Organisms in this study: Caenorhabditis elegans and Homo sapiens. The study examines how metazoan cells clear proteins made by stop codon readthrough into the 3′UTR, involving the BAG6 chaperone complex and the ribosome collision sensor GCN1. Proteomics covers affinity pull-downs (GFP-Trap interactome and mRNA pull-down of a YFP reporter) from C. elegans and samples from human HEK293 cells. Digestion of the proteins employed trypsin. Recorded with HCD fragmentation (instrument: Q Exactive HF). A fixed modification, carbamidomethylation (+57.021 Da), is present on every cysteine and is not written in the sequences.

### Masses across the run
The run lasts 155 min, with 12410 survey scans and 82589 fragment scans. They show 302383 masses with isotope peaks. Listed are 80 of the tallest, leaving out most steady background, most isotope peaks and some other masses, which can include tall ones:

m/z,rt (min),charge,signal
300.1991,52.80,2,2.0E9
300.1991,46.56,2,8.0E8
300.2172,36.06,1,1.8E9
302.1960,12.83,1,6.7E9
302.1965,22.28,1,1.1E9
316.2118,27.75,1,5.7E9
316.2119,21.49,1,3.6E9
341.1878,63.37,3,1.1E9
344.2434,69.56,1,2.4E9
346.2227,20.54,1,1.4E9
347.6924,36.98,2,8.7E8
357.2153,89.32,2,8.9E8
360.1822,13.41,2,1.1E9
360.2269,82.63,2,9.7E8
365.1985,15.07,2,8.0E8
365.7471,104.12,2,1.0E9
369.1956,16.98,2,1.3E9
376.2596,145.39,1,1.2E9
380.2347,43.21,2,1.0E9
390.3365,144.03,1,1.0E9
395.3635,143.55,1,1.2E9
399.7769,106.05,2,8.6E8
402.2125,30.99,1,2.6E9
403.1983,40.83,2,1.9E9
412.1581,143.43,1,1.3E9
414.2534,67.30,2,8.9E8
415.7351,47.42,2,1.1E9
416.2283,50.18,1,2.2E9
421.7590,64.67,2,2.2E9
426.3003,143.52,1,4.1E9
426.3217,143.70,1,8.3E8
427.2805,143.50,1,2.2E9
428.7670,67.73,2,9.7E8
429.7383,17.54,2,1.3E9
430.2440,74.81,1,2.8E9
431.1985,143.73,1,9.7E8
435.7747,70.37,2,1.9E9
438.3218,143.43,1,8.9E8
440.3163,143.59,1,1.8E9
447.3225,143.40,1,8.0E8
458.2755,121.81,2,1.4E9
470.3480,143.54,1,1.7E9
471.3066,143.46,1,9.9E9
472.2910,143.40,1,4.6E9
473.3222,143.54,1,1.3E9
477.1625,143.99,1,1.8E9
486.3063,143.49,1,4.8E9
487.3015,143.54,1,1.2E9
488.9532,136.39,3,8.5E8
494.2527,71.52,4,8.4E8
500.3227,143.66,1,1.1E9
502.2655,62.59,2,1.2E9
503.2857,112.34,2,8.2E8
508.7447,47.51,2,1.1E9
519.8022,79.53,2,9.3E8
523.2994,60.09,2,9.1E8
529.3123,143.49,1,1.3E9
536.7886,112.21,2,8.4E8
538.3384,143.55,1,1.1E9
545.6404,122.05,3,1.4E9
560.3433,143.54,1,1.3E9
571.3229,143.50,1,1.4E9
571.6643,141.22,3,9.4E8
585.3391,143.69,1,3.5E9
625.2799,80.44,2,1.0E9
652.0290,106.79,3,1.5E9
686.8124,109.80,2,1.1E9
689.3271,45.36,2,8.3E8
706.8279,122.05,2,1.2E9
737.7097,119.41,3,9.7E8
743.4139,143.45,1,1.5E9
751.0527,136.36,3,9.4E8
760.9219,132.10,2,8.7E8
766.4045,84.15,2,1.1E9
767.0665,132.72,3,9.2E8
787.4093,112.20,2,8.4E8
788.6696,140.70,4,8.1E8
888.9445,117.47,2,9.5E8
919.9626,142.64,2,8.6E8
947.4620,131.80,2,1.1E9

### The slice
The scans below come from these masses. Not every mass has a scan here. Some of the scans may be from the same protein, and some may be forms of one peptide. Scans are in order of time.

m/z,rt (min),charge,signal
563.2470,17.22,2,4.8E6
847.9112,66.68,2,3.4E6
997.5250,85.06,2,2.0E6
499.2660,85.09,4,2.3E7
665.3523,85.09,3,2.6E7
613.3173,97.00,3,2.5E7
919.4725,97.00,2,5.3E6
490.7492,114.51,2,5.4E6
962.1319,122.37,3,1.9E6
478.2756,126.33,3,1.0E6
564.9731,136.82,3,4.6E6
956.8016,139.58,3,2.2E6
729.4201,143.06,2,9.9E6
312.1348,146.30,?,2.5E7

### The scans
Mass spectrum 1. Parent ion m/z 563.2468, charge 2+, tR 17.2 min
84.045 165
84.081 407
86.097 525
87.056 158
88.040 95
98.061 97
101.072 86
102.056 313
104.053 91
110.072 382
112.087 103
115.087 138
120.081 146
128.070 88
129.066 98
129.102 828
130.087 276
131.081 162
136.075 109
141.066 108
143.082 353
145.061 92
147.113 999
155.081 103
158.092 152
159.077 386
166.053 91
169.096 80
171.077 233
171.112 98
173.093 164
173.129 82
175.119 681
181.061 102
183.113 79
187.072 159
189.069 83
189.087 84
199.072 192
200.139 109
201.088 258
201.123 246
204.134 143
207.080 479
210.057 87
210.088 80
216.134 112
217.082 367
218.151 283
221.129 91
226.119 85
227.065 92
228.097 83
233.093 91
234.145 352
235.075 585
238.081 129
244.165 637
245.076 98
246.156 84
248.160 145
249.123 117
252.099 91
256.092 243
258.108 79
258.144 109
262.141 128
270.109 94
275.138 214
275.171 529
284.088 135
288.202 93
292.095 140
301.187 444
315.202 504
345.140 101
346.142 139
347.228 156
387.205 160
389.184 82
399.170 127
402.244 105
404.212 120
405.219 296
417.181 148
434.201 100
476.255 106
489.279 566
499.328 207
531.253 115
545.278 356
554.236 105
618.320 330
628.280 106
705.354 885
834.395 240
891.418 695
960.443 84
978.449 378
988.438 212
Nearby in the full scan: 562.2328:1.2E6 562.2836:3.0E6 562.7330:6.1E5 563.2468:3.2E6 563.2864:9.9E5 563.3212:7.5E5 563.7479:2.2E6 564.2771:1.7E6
Peak assignments: y1 +R 175.119 | y2 +L 288.202 | y3 +N 402.244 | y4 +S 489.279 | y5 +E 618.320 | y6 +S 705.354 | y7 +E 834.395 | y8 +G 891.418 | y9 +S 978.449 | b2 +M(ox)S 235.075 | b3 +G 292.095 | y1-NH3 158.092 | y9-H2O 960.443 | b2-CH4SO 171.077 | b3-CH4SO 228.097 | a2 207.080 | precursor-H2O 2+ 554.236 | immonium E-H2O 84.045 | immonium L/I 86.097 | immonium N 87.056 | immonium E 102.056 | immonium M 104.053 | immonium R-NH3 112.087
First choice: M(ox)SGESESNLR (confidence 0.99)
From: Transitional endoplasmic reticulum ATPase homolog 1 (cdc-48.1, P54811) (or a close relative)

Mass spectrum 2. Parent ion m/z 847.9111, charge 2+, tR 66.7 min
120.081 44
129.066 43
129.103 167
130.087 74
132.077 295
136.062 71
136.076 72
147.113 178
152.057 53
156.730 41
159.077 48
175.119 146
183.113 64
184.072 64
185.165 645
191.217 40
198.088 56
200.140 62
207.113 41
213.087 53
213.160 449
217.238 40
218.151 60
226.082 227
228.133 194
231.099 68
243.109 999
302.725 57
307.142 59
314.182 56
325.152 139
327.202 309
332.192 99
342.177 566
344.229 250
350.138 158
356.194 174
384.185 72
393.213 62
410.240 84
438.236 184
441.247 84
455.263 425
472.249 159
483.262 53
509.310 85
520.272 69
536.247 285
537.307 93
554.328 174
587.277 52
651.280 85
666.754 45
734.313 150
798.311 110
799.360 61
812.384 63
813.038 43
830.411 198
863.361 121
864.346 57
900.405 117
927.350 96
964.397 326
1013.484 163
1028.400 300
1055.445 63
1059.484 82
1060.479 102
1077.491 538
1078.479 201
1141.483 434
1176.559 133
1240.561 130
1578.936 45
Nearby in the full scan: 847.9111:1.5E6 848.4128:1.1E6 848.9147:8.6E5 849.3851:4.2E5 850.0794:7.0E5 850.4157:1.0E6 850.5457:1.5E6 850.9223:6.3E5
Peak assignments: y1 +K 147.113 | y2 +A 218.151 | y3 +N 332.192 | y5 +GM(ox) 536.247 | y6 +D 651.280 | y7 +M(ox) 798.311 | y8 +E 927.350 | y9 +T 1028.400 | y10 +L 1141.483 | y11 +V 1240.561 | b2 +VI 213.160 | b3 +N 327.202 | b4 +Q 455.263 | b5 +V 554.328 | y1-H2O 129.103 | y1-NH3 130.087 | y2-H2O 200.140 | y3-H2O 314.182 | y5-CH4SO 472.249 | y6-CH4SO 587.277 | y7-CH4SO 734.313 | y8-CH4SO 863.361 | y9-CH4SO 964.397 | y10-CH4SO 1077.491 | y11-CH4SO 1176.559 | b4-NH3 438.236 | b5-NH3 537.307 | a2 185.165 | internal-NQV 342.177 | internal-INQ 356.194
First choice: VINQVLTEM(ox)DGM(ox)NAK (confidence 0.99)
From: Transitional endoplasmic reticulum ATPase homolog 1 (cdc-48.1, P54811) (or a close relative)

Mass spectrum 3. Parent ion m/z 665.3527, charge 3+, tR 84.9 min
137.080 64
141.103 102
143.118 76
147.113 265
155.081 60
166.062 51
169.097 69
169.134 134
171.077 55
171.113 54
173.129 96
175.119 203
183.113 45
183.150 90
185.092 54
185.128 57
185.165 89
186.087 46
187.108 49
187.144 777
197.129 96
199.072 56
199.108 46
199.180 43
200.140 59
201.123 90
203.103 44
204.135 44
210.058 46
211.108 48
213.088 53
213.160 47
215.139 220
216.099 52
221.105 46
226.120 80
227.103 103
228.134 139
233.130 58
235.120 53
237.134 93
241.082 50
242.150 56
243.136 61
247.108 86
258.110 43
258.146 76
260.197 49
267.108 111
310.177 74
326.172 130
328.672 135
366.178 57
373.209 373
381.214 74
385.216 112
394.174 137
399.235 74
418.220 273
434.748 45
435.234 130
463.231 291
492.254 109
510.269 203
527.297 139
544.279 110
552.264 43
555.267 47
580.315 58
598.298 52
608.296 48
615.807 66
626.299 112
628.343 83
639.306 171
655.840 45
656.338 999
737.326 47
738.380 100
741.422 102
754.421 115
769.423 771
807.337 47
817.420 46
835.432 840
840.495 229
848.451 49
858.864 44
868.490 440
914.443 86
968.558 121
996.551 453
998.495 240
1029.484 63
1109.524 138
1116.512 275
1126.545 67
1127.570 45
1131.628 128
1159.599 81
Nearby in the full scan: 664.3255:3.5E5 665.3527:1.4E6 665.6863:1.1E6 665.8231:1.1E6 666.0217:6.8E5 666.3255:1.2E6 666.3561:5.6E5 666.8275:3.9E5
Peak assignments: y1 +K 147.113 | y3 +PE 373.209 | y3 2+ 187.108 | y4 +H 510.269 | y5 +E 639.306 | y6 +V 738.380 | y7 +P 835.432 | y7 2+ 418.220 | y8 +Y 998.495 | y9 +Q 1126.545 | b3 +REL 399.235 | b4 +Q 527.297 | b5 +E 656.338 | b5 2+ 328.672 | b6 +L 769.423 | b6 2+ 385.216 | b7 +V 868.490 | b7 2+ 434.748 | b8 +Q 996.551 | b9 2+ +Y 580.315 | y2-H2O 258.146 | y4-H2O 492.254 | y7-H2O 817.420 | y9-NH3 1109.524 | y9-NH3 2+ 555.267 | a5 628.343 | a6 741.422 | a7 840.495 | a8 968.558 | internal-PV-CO 169.134 | internal-LV-CO 185.165 | internal-PV 197.129 | internal-PE-CO 199.108 | internal-VQ-CO 200.140 | internal-LV 213.160 | internal-EL-CO 215.139 | internal-PE 227.103 | internal-VQ 228.134 | internal-HP 235.120 | internal-LQ 242.150 | internal-EL 243.136 | internal-QE 258.110 | internal-EH 267.108 | internal-PVE 326.172 | internal-VEH 366.178 | internal-PVEH 463.231
First choice: RELQELVQYPVEHPEK (confidence 0.99)
From: Transitional endoplasmic reticulum ATPase homolog 1 (cdc-48.1, P54811) (or a close relative)

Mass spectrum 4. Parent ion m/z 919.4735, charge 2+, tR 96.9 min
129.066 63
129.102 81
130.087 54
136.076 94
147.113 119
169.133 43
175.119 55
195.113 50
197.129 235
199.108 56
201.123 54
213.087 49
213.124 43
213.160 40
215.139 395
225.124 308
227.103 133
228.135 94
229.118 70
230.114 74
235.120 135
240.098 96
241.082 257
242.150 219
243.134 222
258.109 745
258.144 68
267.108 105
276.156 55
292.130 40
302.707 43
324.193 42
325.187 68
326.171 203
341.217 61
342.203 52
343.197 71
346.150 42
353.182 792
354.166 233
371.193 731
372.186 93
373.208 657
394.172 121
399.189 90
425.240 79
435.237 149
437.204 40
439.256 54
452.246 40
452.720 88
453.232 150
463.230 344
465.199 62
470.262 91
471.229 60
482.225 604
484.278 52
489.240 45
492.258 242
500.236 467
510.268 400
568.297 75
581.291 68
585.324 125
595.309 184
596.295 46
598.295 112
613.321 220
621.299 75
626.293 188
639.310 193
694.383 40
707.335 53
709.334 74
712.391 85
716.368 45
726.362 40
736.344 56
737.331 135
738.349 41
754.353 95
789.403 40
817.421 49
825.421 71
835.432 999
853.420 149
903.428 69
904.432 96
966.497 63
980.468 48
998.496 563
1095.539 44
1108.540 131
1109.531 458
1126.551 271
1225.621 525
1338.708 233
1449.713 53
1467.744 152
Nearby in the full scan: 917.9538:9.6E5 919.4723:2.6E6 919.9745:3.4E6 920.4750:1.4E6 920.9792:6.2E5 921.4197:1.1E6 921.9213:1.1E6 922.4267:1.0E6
Compared with scan 3, the neutral mass is about 156.10 Da lighter. The peaks in common include that scan's y1, y3, y4, y5, y7, y8 and y9. Moved by the same mass: that scan's b3 to 243.134 (b2 here), b4 to 371.193 (b3 here), b5 to 500.236 (b4 here), b6 to 613.321 (b5 here), b7 to 712.391 (b6 here).
Peak assignments: y1 +K 147.113 | y2 +E 276.156 | y3 +P 373.208 | y4 +H 510.268 | y5 +E 639.310 | y7 +PV 835.432 | y8 +Y 998.496 | y9 +Q 1126.551 | y10 +V 1225.621 | y11 +L 1338.708 | y12 +E 1467.744 | b2 +EL 243.134 | b3 +Q 371.193 | b4 +E 500.236 | b5 +L 613.321 | b6 +V 712.391 | y1-H2O 129.102 | y1-NH3 130.087 | y2-H2O 258.144 | y4-H2O 492.258 | y5-H2O 621.299 | y7-H2O 817.421 | y9-H2O 1108.540 | y9-NH3 1109.531 | y13-H2O 2+ 789.403 | b2-H2O 225.124 | b3-H2O 353.182 | b3-NH3 354.166 | b4-H2O 482.225 | b5-H2O 595.309 | b5-NH3 596.295 | b6-H2O 694.383 | a2 215.139 | a3 343.197 | a5 585.324 | internal-PV-CO 169.133 | internal-PV 197.129 | internal-PE-CO 199.108 | internal-VE-CO 201.123 | internal-LV 213.160 | internal-PE 227.103 | internal-VQ 228.135 | internal-VE 229.118 | internal-QE-CO 230.114 | internal-HP 235.120 | internal-QE-H2O 240.098 | internal-LQ 242.150 | internal-QE 258.109 | internal-EH 267.108 | internal-QY 292.130 | internal-ELV-H2O 324.193 | internal-PVE 326.171 | internal-LVQ 341.217 | internal-ELV 342.203 | internal-PVEH 463.230 | internal-QELV 470.262 | internal-LQEL 484.278 | immonium Y 136.076
First choice: ELQELVQYPVEHPEK (confidence 0.99)
From: Transitional endoplasmic reticulum ATPase homolog 1 (cdc-48.1, P54811) (or a close relative)

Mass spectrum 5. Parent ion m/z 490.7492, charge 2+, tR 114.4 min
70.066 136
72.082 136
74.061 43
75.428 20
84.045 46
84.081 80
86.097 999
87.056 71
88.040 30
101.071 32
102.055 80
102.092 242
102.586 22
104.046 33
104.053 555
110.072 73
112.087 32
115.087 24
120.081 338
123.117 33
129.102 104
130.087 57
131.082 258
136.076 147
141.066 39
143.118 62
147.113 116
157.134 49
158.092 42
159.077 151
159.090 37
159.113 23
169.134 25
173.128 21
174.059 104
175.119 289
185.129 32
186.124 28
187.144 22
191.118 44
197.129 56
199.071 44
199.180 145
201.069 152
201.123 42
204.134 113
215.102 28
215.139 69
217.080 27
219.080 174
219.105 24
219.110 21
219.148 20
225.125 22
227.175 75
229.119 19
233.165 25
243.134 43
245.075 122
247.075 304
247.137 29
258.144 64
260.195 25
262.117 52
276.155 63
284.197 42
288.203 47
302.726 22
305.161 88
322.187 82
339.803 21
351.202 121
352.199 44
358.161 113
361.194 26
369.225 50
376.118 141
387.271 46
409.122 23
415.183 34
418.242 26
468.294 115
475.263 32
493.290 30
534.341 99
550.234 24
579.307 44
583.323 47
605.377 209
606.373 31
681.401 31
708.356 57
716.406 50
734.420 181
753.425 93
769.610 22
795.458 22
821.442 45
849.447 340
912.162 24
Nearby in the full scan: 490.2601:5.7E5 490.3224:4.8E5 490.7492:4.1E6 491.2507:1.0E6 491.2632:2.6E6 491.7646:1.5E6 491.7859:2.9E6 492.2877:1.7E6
Peak assignments: y1 +R 175.119 | y2 +F 322.187 | y5 +LGL 605.377 | y6 +E 734.420 | y7 +D 849.447 | b2 +MD 247.075 | b3 +E 376.118 | y1-NH3 158.092 | y2-NH3 305.161 | y3-NH3 418.242 | y4-NH3 475.263 | y6-H2O 716.406 | a2 219.080 | internal-EL-CO 215.139 | internal-DE-CO 217.080 | internal-EL-H2O 225.125 | internal-EL 243.134 | internal-DE 245.075 | internal-LGL 284.197 | internal-DEL 358.161 | internal-DELG 415.183 | immonium E-H2O 84.045 | immonium L/I 86.097 | immonium D 88.040 | immonium E 102.055 | immonium M 104.053 | immonium R-NH3 112.087 | immonium F 120.081
First choice: MDELGLFR (confidence 0.95)
From: Transitional endoplasmic reticulum ATPase homolog 1 (cdc-48.1, P54811) (or a close relative)

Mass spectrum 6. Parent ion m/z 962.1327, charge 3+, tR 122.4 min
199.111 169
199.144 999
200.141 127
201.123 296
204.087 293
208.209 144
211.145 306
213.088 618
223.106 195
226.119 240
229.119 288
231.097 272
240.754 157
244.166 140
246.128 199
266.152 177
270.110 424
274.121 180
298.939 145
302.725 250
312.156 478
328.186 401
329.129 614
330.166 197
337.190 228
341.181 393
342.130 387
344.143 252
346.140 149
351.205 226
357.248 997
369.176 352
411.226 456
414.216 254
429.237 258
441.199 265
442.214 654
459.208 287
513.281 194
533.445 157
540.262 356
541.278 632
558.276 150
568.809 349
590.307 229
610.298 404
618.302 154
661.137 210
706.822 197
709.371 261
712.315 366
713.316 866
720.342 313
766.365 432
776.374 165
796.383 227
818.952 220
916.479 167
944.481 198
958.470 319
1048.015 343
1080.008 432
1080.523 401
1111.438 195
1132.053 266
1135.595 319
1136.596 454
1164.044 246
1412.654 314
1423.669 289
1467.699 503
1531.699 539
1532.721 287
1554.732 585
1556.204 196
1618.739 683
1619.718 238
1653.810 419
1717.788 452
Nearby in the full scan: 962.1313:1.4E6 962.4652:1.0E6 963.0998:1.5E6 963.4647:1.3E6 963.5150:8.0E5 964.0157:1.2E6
Peak assignments: y3 +PIK 357.248 | y8 958.470 | y13 1531.699 | y13 2+ 766.365 | y14 +S 1618.739 | y15 +V 1717.788 | y19 2+ 1080.008 | y21 2+ +PA 1164.044 | b2 +VV 199.144 | b3 +E 328.186 | b4 +T 429.237 | b5 +E 558.276 | y13-CH4SO 1467.699 | y14-CH4SO 1554.732 | y15-CH4SO 1653.810 | y19-CH4SO 2+ 1048.015 | y21-CH4SO 2+ 1132.053 | b4-H2O 411.226 | b5-H2O 540.262 | internal-PAP 266.152 | internal-GDP 270.110 | internal-VET-H2O 312.156 | internal-PAC 329.129 | internal-VET 330.166 | internal-IHY 414.216 | internal-PACI 442.214 | internal-VETE 459.208 | internal-PACIV 541.278 | internal-PAPACI 610.298
First choice: VVETEPAPACIVSPDTM(ox)IHYEGDPIK (confidence 0.90)
From: Transitional endoplasmic reticulum ATPase homolog 1 (cdc-48.1, P54811)

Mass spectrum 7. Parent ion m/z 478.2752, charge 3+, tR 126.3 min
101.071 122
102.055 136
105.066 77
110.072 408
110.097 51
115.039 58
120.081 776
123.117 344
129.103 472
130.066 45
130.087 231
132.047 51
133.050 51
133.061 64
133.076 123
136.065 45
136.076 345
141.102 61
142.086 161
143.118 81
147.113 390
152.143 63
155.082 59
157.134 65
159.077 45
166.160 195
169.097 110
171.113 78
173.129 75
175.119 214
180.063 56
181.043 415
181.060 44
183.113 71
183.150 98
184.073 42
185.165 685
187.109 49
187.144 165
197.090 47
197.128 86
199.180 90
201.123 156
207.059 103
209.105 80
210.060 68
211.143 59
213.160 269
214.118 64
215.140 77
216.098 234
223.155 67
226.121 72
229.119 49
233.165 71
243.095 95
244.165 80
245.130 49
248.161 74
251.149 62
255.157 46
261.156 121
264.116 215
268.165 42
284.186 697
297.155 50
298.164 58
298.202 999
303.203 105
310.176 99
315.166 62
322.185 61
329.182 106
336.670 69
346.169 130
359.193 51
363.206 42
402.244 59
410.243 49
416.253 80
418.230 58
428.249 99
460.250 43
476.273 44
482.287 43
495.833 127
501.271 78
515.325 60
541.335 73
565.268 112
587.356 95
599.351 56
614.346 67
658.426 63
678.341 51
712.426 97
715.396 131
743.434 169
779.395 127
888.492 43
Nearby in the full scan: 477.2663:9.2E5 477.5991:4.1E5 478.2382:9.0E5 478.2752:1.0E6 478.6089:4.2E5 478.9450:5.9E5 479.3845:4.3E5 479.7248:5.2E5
Peak assignments: y1 +K 147.113 | y3 +GV 303.203 | y4 +D 418.230 | y5 +M(ox) 565.268 | y6 +L 678.341 | y7 +T 779.395 | b2 +IV 213.160 | b4 +SQ 428.249 | b5 +L 541.335 | y1-H2O 129.103 | y1-NH3 130.087 | y5-CH4SO 501.271 | y7-CH4SO 715.396 | b4-H2O 410.243 | a2 185.165 | immonium Q 101.071
First choice: IVSQLLTLM(ox)DGVK (confidence 0.99)
From: Transitional endoplasmic reticulum ATPase homolog 1 (cdc-48.1, P54811)

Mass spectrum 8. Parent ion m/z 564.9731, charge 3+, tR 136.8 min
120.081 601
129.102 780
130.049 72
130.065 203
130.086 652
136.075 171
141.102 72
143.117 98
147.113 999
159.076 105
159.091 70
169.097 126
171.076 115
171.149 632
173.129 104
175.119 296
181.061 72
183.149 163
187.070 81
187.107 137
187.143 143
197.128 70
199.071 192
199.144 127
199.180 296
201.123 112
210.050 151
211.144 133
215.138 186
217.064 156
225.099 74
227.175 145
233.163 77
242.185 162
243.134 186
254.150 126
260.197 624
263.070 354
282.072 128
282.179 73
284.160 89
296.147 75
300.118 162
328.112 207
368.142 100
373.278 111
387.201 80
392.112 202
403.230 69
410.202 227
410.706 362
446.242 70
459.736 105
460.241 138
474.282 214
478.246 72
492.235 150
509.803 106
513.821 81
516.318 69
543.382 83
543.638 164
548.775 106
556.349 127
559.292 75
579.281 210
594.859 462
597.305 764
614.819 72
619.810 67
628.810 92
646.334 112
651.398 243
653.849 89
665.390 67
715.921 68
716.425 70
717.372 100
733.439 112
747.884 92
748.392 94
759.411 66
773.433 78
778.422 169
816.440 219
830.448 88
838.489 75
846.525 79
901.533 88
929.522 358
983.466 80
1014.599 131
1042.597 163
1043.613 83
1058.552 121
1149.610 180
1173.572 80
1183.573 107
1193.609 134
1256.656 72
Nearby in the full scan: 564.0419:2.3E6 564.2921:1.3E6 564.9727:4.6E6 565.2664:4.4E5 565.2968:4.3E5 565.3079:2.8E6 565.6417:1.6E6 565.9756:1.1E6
Peak assignments: y1 +K 147.113 | y2 +L 260.197 | y3 +I 373.278 | y3 2+ 187.143 | y5 +AV 543.382 | y9 2+ 509.803 | y11 2+ +GL 594.859 | y12 2+ +L 651.398 | y13 2+ +E 715.921 | y14 2+ +D 773.433 | b2 +M(ox)D 263.070 | b3 +E 392.112 | y1-H2O 129.102 | y1-NH3 130.086 | y2-H2O 242.185 | b2-CH4SO 199.071 | b3-CH4SO 328.112 | precursor-CH4SO 3+ 543.638 | precursor-NH3 3+ 559.292 | internal-GLFR 474.282 | immonium F 120.081 | y13 2+ isotope 716.425
First choice: M(ox)DELGLFRGDAVILK (confidence 0.99)
From: Transitional endoplasmic reticulum ATPase homolog 1 (cdc-48.1, P54811)

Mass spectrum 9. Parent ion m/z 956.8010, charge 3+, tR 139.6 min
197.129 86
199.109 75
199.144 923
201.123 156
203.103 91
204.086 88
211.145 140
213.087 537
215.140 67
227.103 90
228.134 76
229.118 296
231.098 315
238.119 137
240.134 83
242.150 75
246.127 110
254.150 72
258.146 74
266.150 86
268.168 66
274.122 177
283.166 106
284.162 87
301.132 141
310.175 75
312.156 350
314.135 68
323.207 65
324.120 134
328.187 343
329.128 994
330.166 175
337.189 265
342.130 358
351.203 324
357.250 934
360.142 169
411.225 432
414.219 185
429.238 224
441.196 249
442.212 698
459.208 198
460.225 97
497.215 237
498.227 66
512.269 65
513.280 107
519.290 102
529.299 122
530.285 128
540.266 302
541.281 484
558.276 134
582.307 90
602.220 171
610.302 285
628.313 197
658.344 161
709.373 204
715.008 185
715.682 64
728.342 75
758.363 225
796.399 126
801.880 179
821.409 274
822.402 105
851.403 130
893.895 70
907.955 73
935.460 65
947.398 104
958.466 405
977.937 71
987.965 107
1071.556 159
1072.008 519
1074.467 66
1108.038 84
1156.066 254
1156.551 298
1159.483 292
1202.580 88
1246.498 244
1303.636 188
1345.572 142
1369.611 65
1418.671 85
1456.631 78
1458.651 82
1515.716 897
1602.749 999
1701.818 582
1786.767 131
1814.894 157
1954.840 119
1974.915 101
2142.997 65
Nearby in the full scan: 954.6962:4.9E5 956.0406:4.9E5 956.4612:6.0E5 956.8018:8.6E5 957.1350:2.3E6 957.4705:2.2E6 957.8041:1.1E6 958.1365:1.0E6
Against scan 6, the neutral mass is about 16.00 Da lighter. Recurring here: scan 6's b2, b3, b4, b5, y3 and y8. Shifted by that mass, divided by the ion's charge: that scan's y13 to 1515.716, y13 2+ to 758.363, y14 to 1602.749, y15 to 1701.818, y19 2+ to 1072.008.
Peak assignments: y3 +PIK 357.250 | y5 +GD 529.299 | y6 +E 658.344 | y7 +Y 821.409 | y8 +H 958.466 | y9 +I 1071.556 | y10 +M 1202.580 | y11 +T 1303.636 | y12 +D 1418.671 | y13 +P 1515.716 | y13 2+ 758.363 | y14 +S 1602.749 | y14 2+ 801.880 | y15 +V 1701.818 | y15 2+ 851.403 | y16 +I 1814.894 | y16 2+ 907.955 | y17 +C 1974.915 | y17 2+ 987.965 | y19 +PA 2142.997 | y19 2+ 1072.008 | y21 2+ +PA 1156.066 | b2 +VV 199.144 | b3 +E 328.187 | b4 +T 429.238 | b5 +E 558.276 | y5-NH3 512.269 | b3-H2O 310.175 | b4-H2O 411.225 | b5-H2O 540.266 | a5 530.285 | internal-EP-CO 199.109 | internal-VE-CO 201.123 | internal-ET-CO 203.103 | internal-PI 211.145 | internal-PD 213.087 | internal-EP 227.103 | internal-VE 229.118 | internal-ET 231.098 | internal-APA 240.134 | internal-CI-CO 246.127 | internal-PAP 266.150 | internal-CI 274.122 | internal-VSP 284.162 | internal-HY 301.132 | internal-VET-H2O 312.156 | internal-PDT 314.135 | internal-PAC 329.128 | internal-VET 330.166 | internal-PAPA 337.189 | internal-ETE-H2O 342.130 | internal-ETE 360.142 | internal-PACI 442.212 | internal-VETE 459.208 | internal-CIVS 460.225 | internal-PAPAC 497.215 | internal-PACIV 541.281 | internal-PAPACI 610.302 | internal-PACIVS 628.313
First choice: VVETEPAPACIVSPDTMIHYEGDPIK (confidence 0.99)
From: Transitional endoplasmic reticulum ATPase homolog 1 (cdc-48.1, P54811)

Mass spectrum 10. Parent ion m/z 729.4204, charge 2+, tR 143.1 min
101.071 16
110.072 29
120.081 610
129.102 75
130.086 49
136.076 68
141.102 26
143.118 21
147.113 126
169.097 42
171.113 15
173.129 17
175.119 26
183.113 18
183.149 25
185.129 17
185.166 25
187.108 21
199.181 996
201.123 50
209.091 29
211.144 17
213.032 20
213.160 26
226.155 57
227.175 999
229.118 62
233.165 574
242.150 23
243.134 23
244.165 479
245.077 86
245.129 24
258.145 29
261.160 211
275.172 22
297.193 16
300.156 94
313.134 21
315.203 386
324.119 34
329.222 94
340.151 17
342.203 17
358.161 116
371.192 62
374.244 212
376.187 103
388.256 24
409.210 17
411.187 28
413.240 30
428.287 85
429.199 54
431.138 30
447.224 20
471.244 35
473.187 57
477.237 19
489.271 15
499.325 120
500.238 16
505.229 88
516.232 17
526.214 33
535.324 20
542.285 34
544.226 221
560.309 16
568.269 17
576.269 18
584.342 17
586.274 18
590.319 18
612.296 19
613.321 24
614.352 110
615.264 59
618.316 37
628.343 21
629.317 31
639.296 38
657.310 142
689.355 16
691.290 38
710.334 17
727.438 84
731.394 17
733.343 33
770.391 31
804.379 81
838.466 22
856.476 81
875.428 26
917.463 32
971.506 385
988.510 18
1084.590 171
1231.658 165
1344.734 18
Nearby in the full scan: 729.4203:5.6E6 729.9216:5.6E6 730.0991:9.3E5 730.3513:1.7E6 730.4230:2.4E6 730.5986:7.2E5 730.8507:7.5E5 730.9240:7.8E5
Peak assignments: y1 +K 147.113 | y2 +P 244.165 | y3 +A 315.203 | y4 +I 428.287 | y5 +A 499.325 | y6 +D 614.352 | y7 +I 727.438 | y8 +E 856.476 | y9 +D 971.506 | y10 +I 1084.590 | y11 +F 1231.658 | y12 +L 1344.734 | b2 +IL 227.175 | b3 +F 374.244 | b6 +IDE 731.394 | y1-H2O 129.102 | y1-NH3 130.086 | y2-H2O 226.155 | y3-H2O 297.193 | y8-H2O 838.466 | b5-H2O 584.342 | a2 199.181 | internal-AP-CO 141.102 | internal-AP 169.097 | internal-AI 185.129 | internal-ID-CO 201.123 | internal-ID 229.118 | internal-LF-CO 233.165 | internal-EI 243.134 | internal-DE 245.077 | internal-LF 261.160 | internal-IDA 300.156 | internal-IDE-H2O 340.151 | internal-IDE 358.161 | internal-DAIA 371.192 | internal-FID 376.187 | internal-IDAI 413.240 | internal-EIDA 429.199 | internal-IDEI 471.244 | internal-DEID 473.187 | internal-LFID 489.271 | internal-FIDE 505.229 | immonium F 120.081
First choice: ILFIDEIDAIAPK (confidence 0.80); else IIFIDELDAIAPK (confidence 0.20)
I/L variants: identical fragment masses.
From: Transitional endoplasmic reticulum ATPase homolog 1 (cdc-48.1, P54811) (or a close relative)

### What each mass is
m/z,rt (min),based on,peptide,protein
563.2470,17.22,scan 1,M(ox)SGESESNLR,cdc-48.1 (or a close relative)
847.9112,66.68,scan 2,VINQVLTEM(ox)DGM(ox)NAK,cdc-48.1 (or a close relative)
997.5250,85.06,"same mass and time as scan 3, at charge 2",RELQELVQYPVEHPEK,cdc-48.1 (or a close relative)
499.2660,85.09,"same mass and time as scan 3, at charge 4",RELQELVQYPVEHPEK,cdc-48.1 (or a close relative)
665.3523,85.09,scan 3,RELQELVQYPVEHPEK,cdc-48.1 (or a close relative)
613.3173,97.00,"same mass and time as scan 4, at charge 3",ELQELVQYPVEHPEK,cdc-48.1 (or a close relative)
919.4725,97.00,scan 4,ELQELVQYPVEHPEK,cdc-48.1 (or a close relative)
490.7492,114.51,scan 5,MDELGLFR,cdc-48.1 (or a close relative)
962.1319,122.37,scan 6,VVETEPAPACIVSPDTM(ox)IHYEGDPIK,cdc-48.1
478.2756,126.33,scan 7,IVSQLLTLM(ox)DGVK,cdc-48.1
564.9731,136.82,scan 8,M(ox)DELGLFRGDAVILK,cdc-48.1
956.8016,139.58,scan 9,VVETEPAPACIVSPDTMIHYEGDPIK,cdc-48.1
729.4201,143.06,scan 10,ILFIDEIDAIAPK (I or L uncertain),cdc-48.1 (or a close relative)
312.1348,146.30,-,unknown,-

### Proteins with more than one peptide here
- Scans 1, 2, 3, 4, 5, 6, 7, 8, 9 and 10: 9 peptides of Transitional endoplasmic reticulum ATPase homolog 1 (cdc-48.1, P54811). These scans cover residues 52-66, 171-196, 284-293, 306-318, 330-342, 493-508 and 607-621 of its 809 residues. 6 of the peptides could also come from a close relative.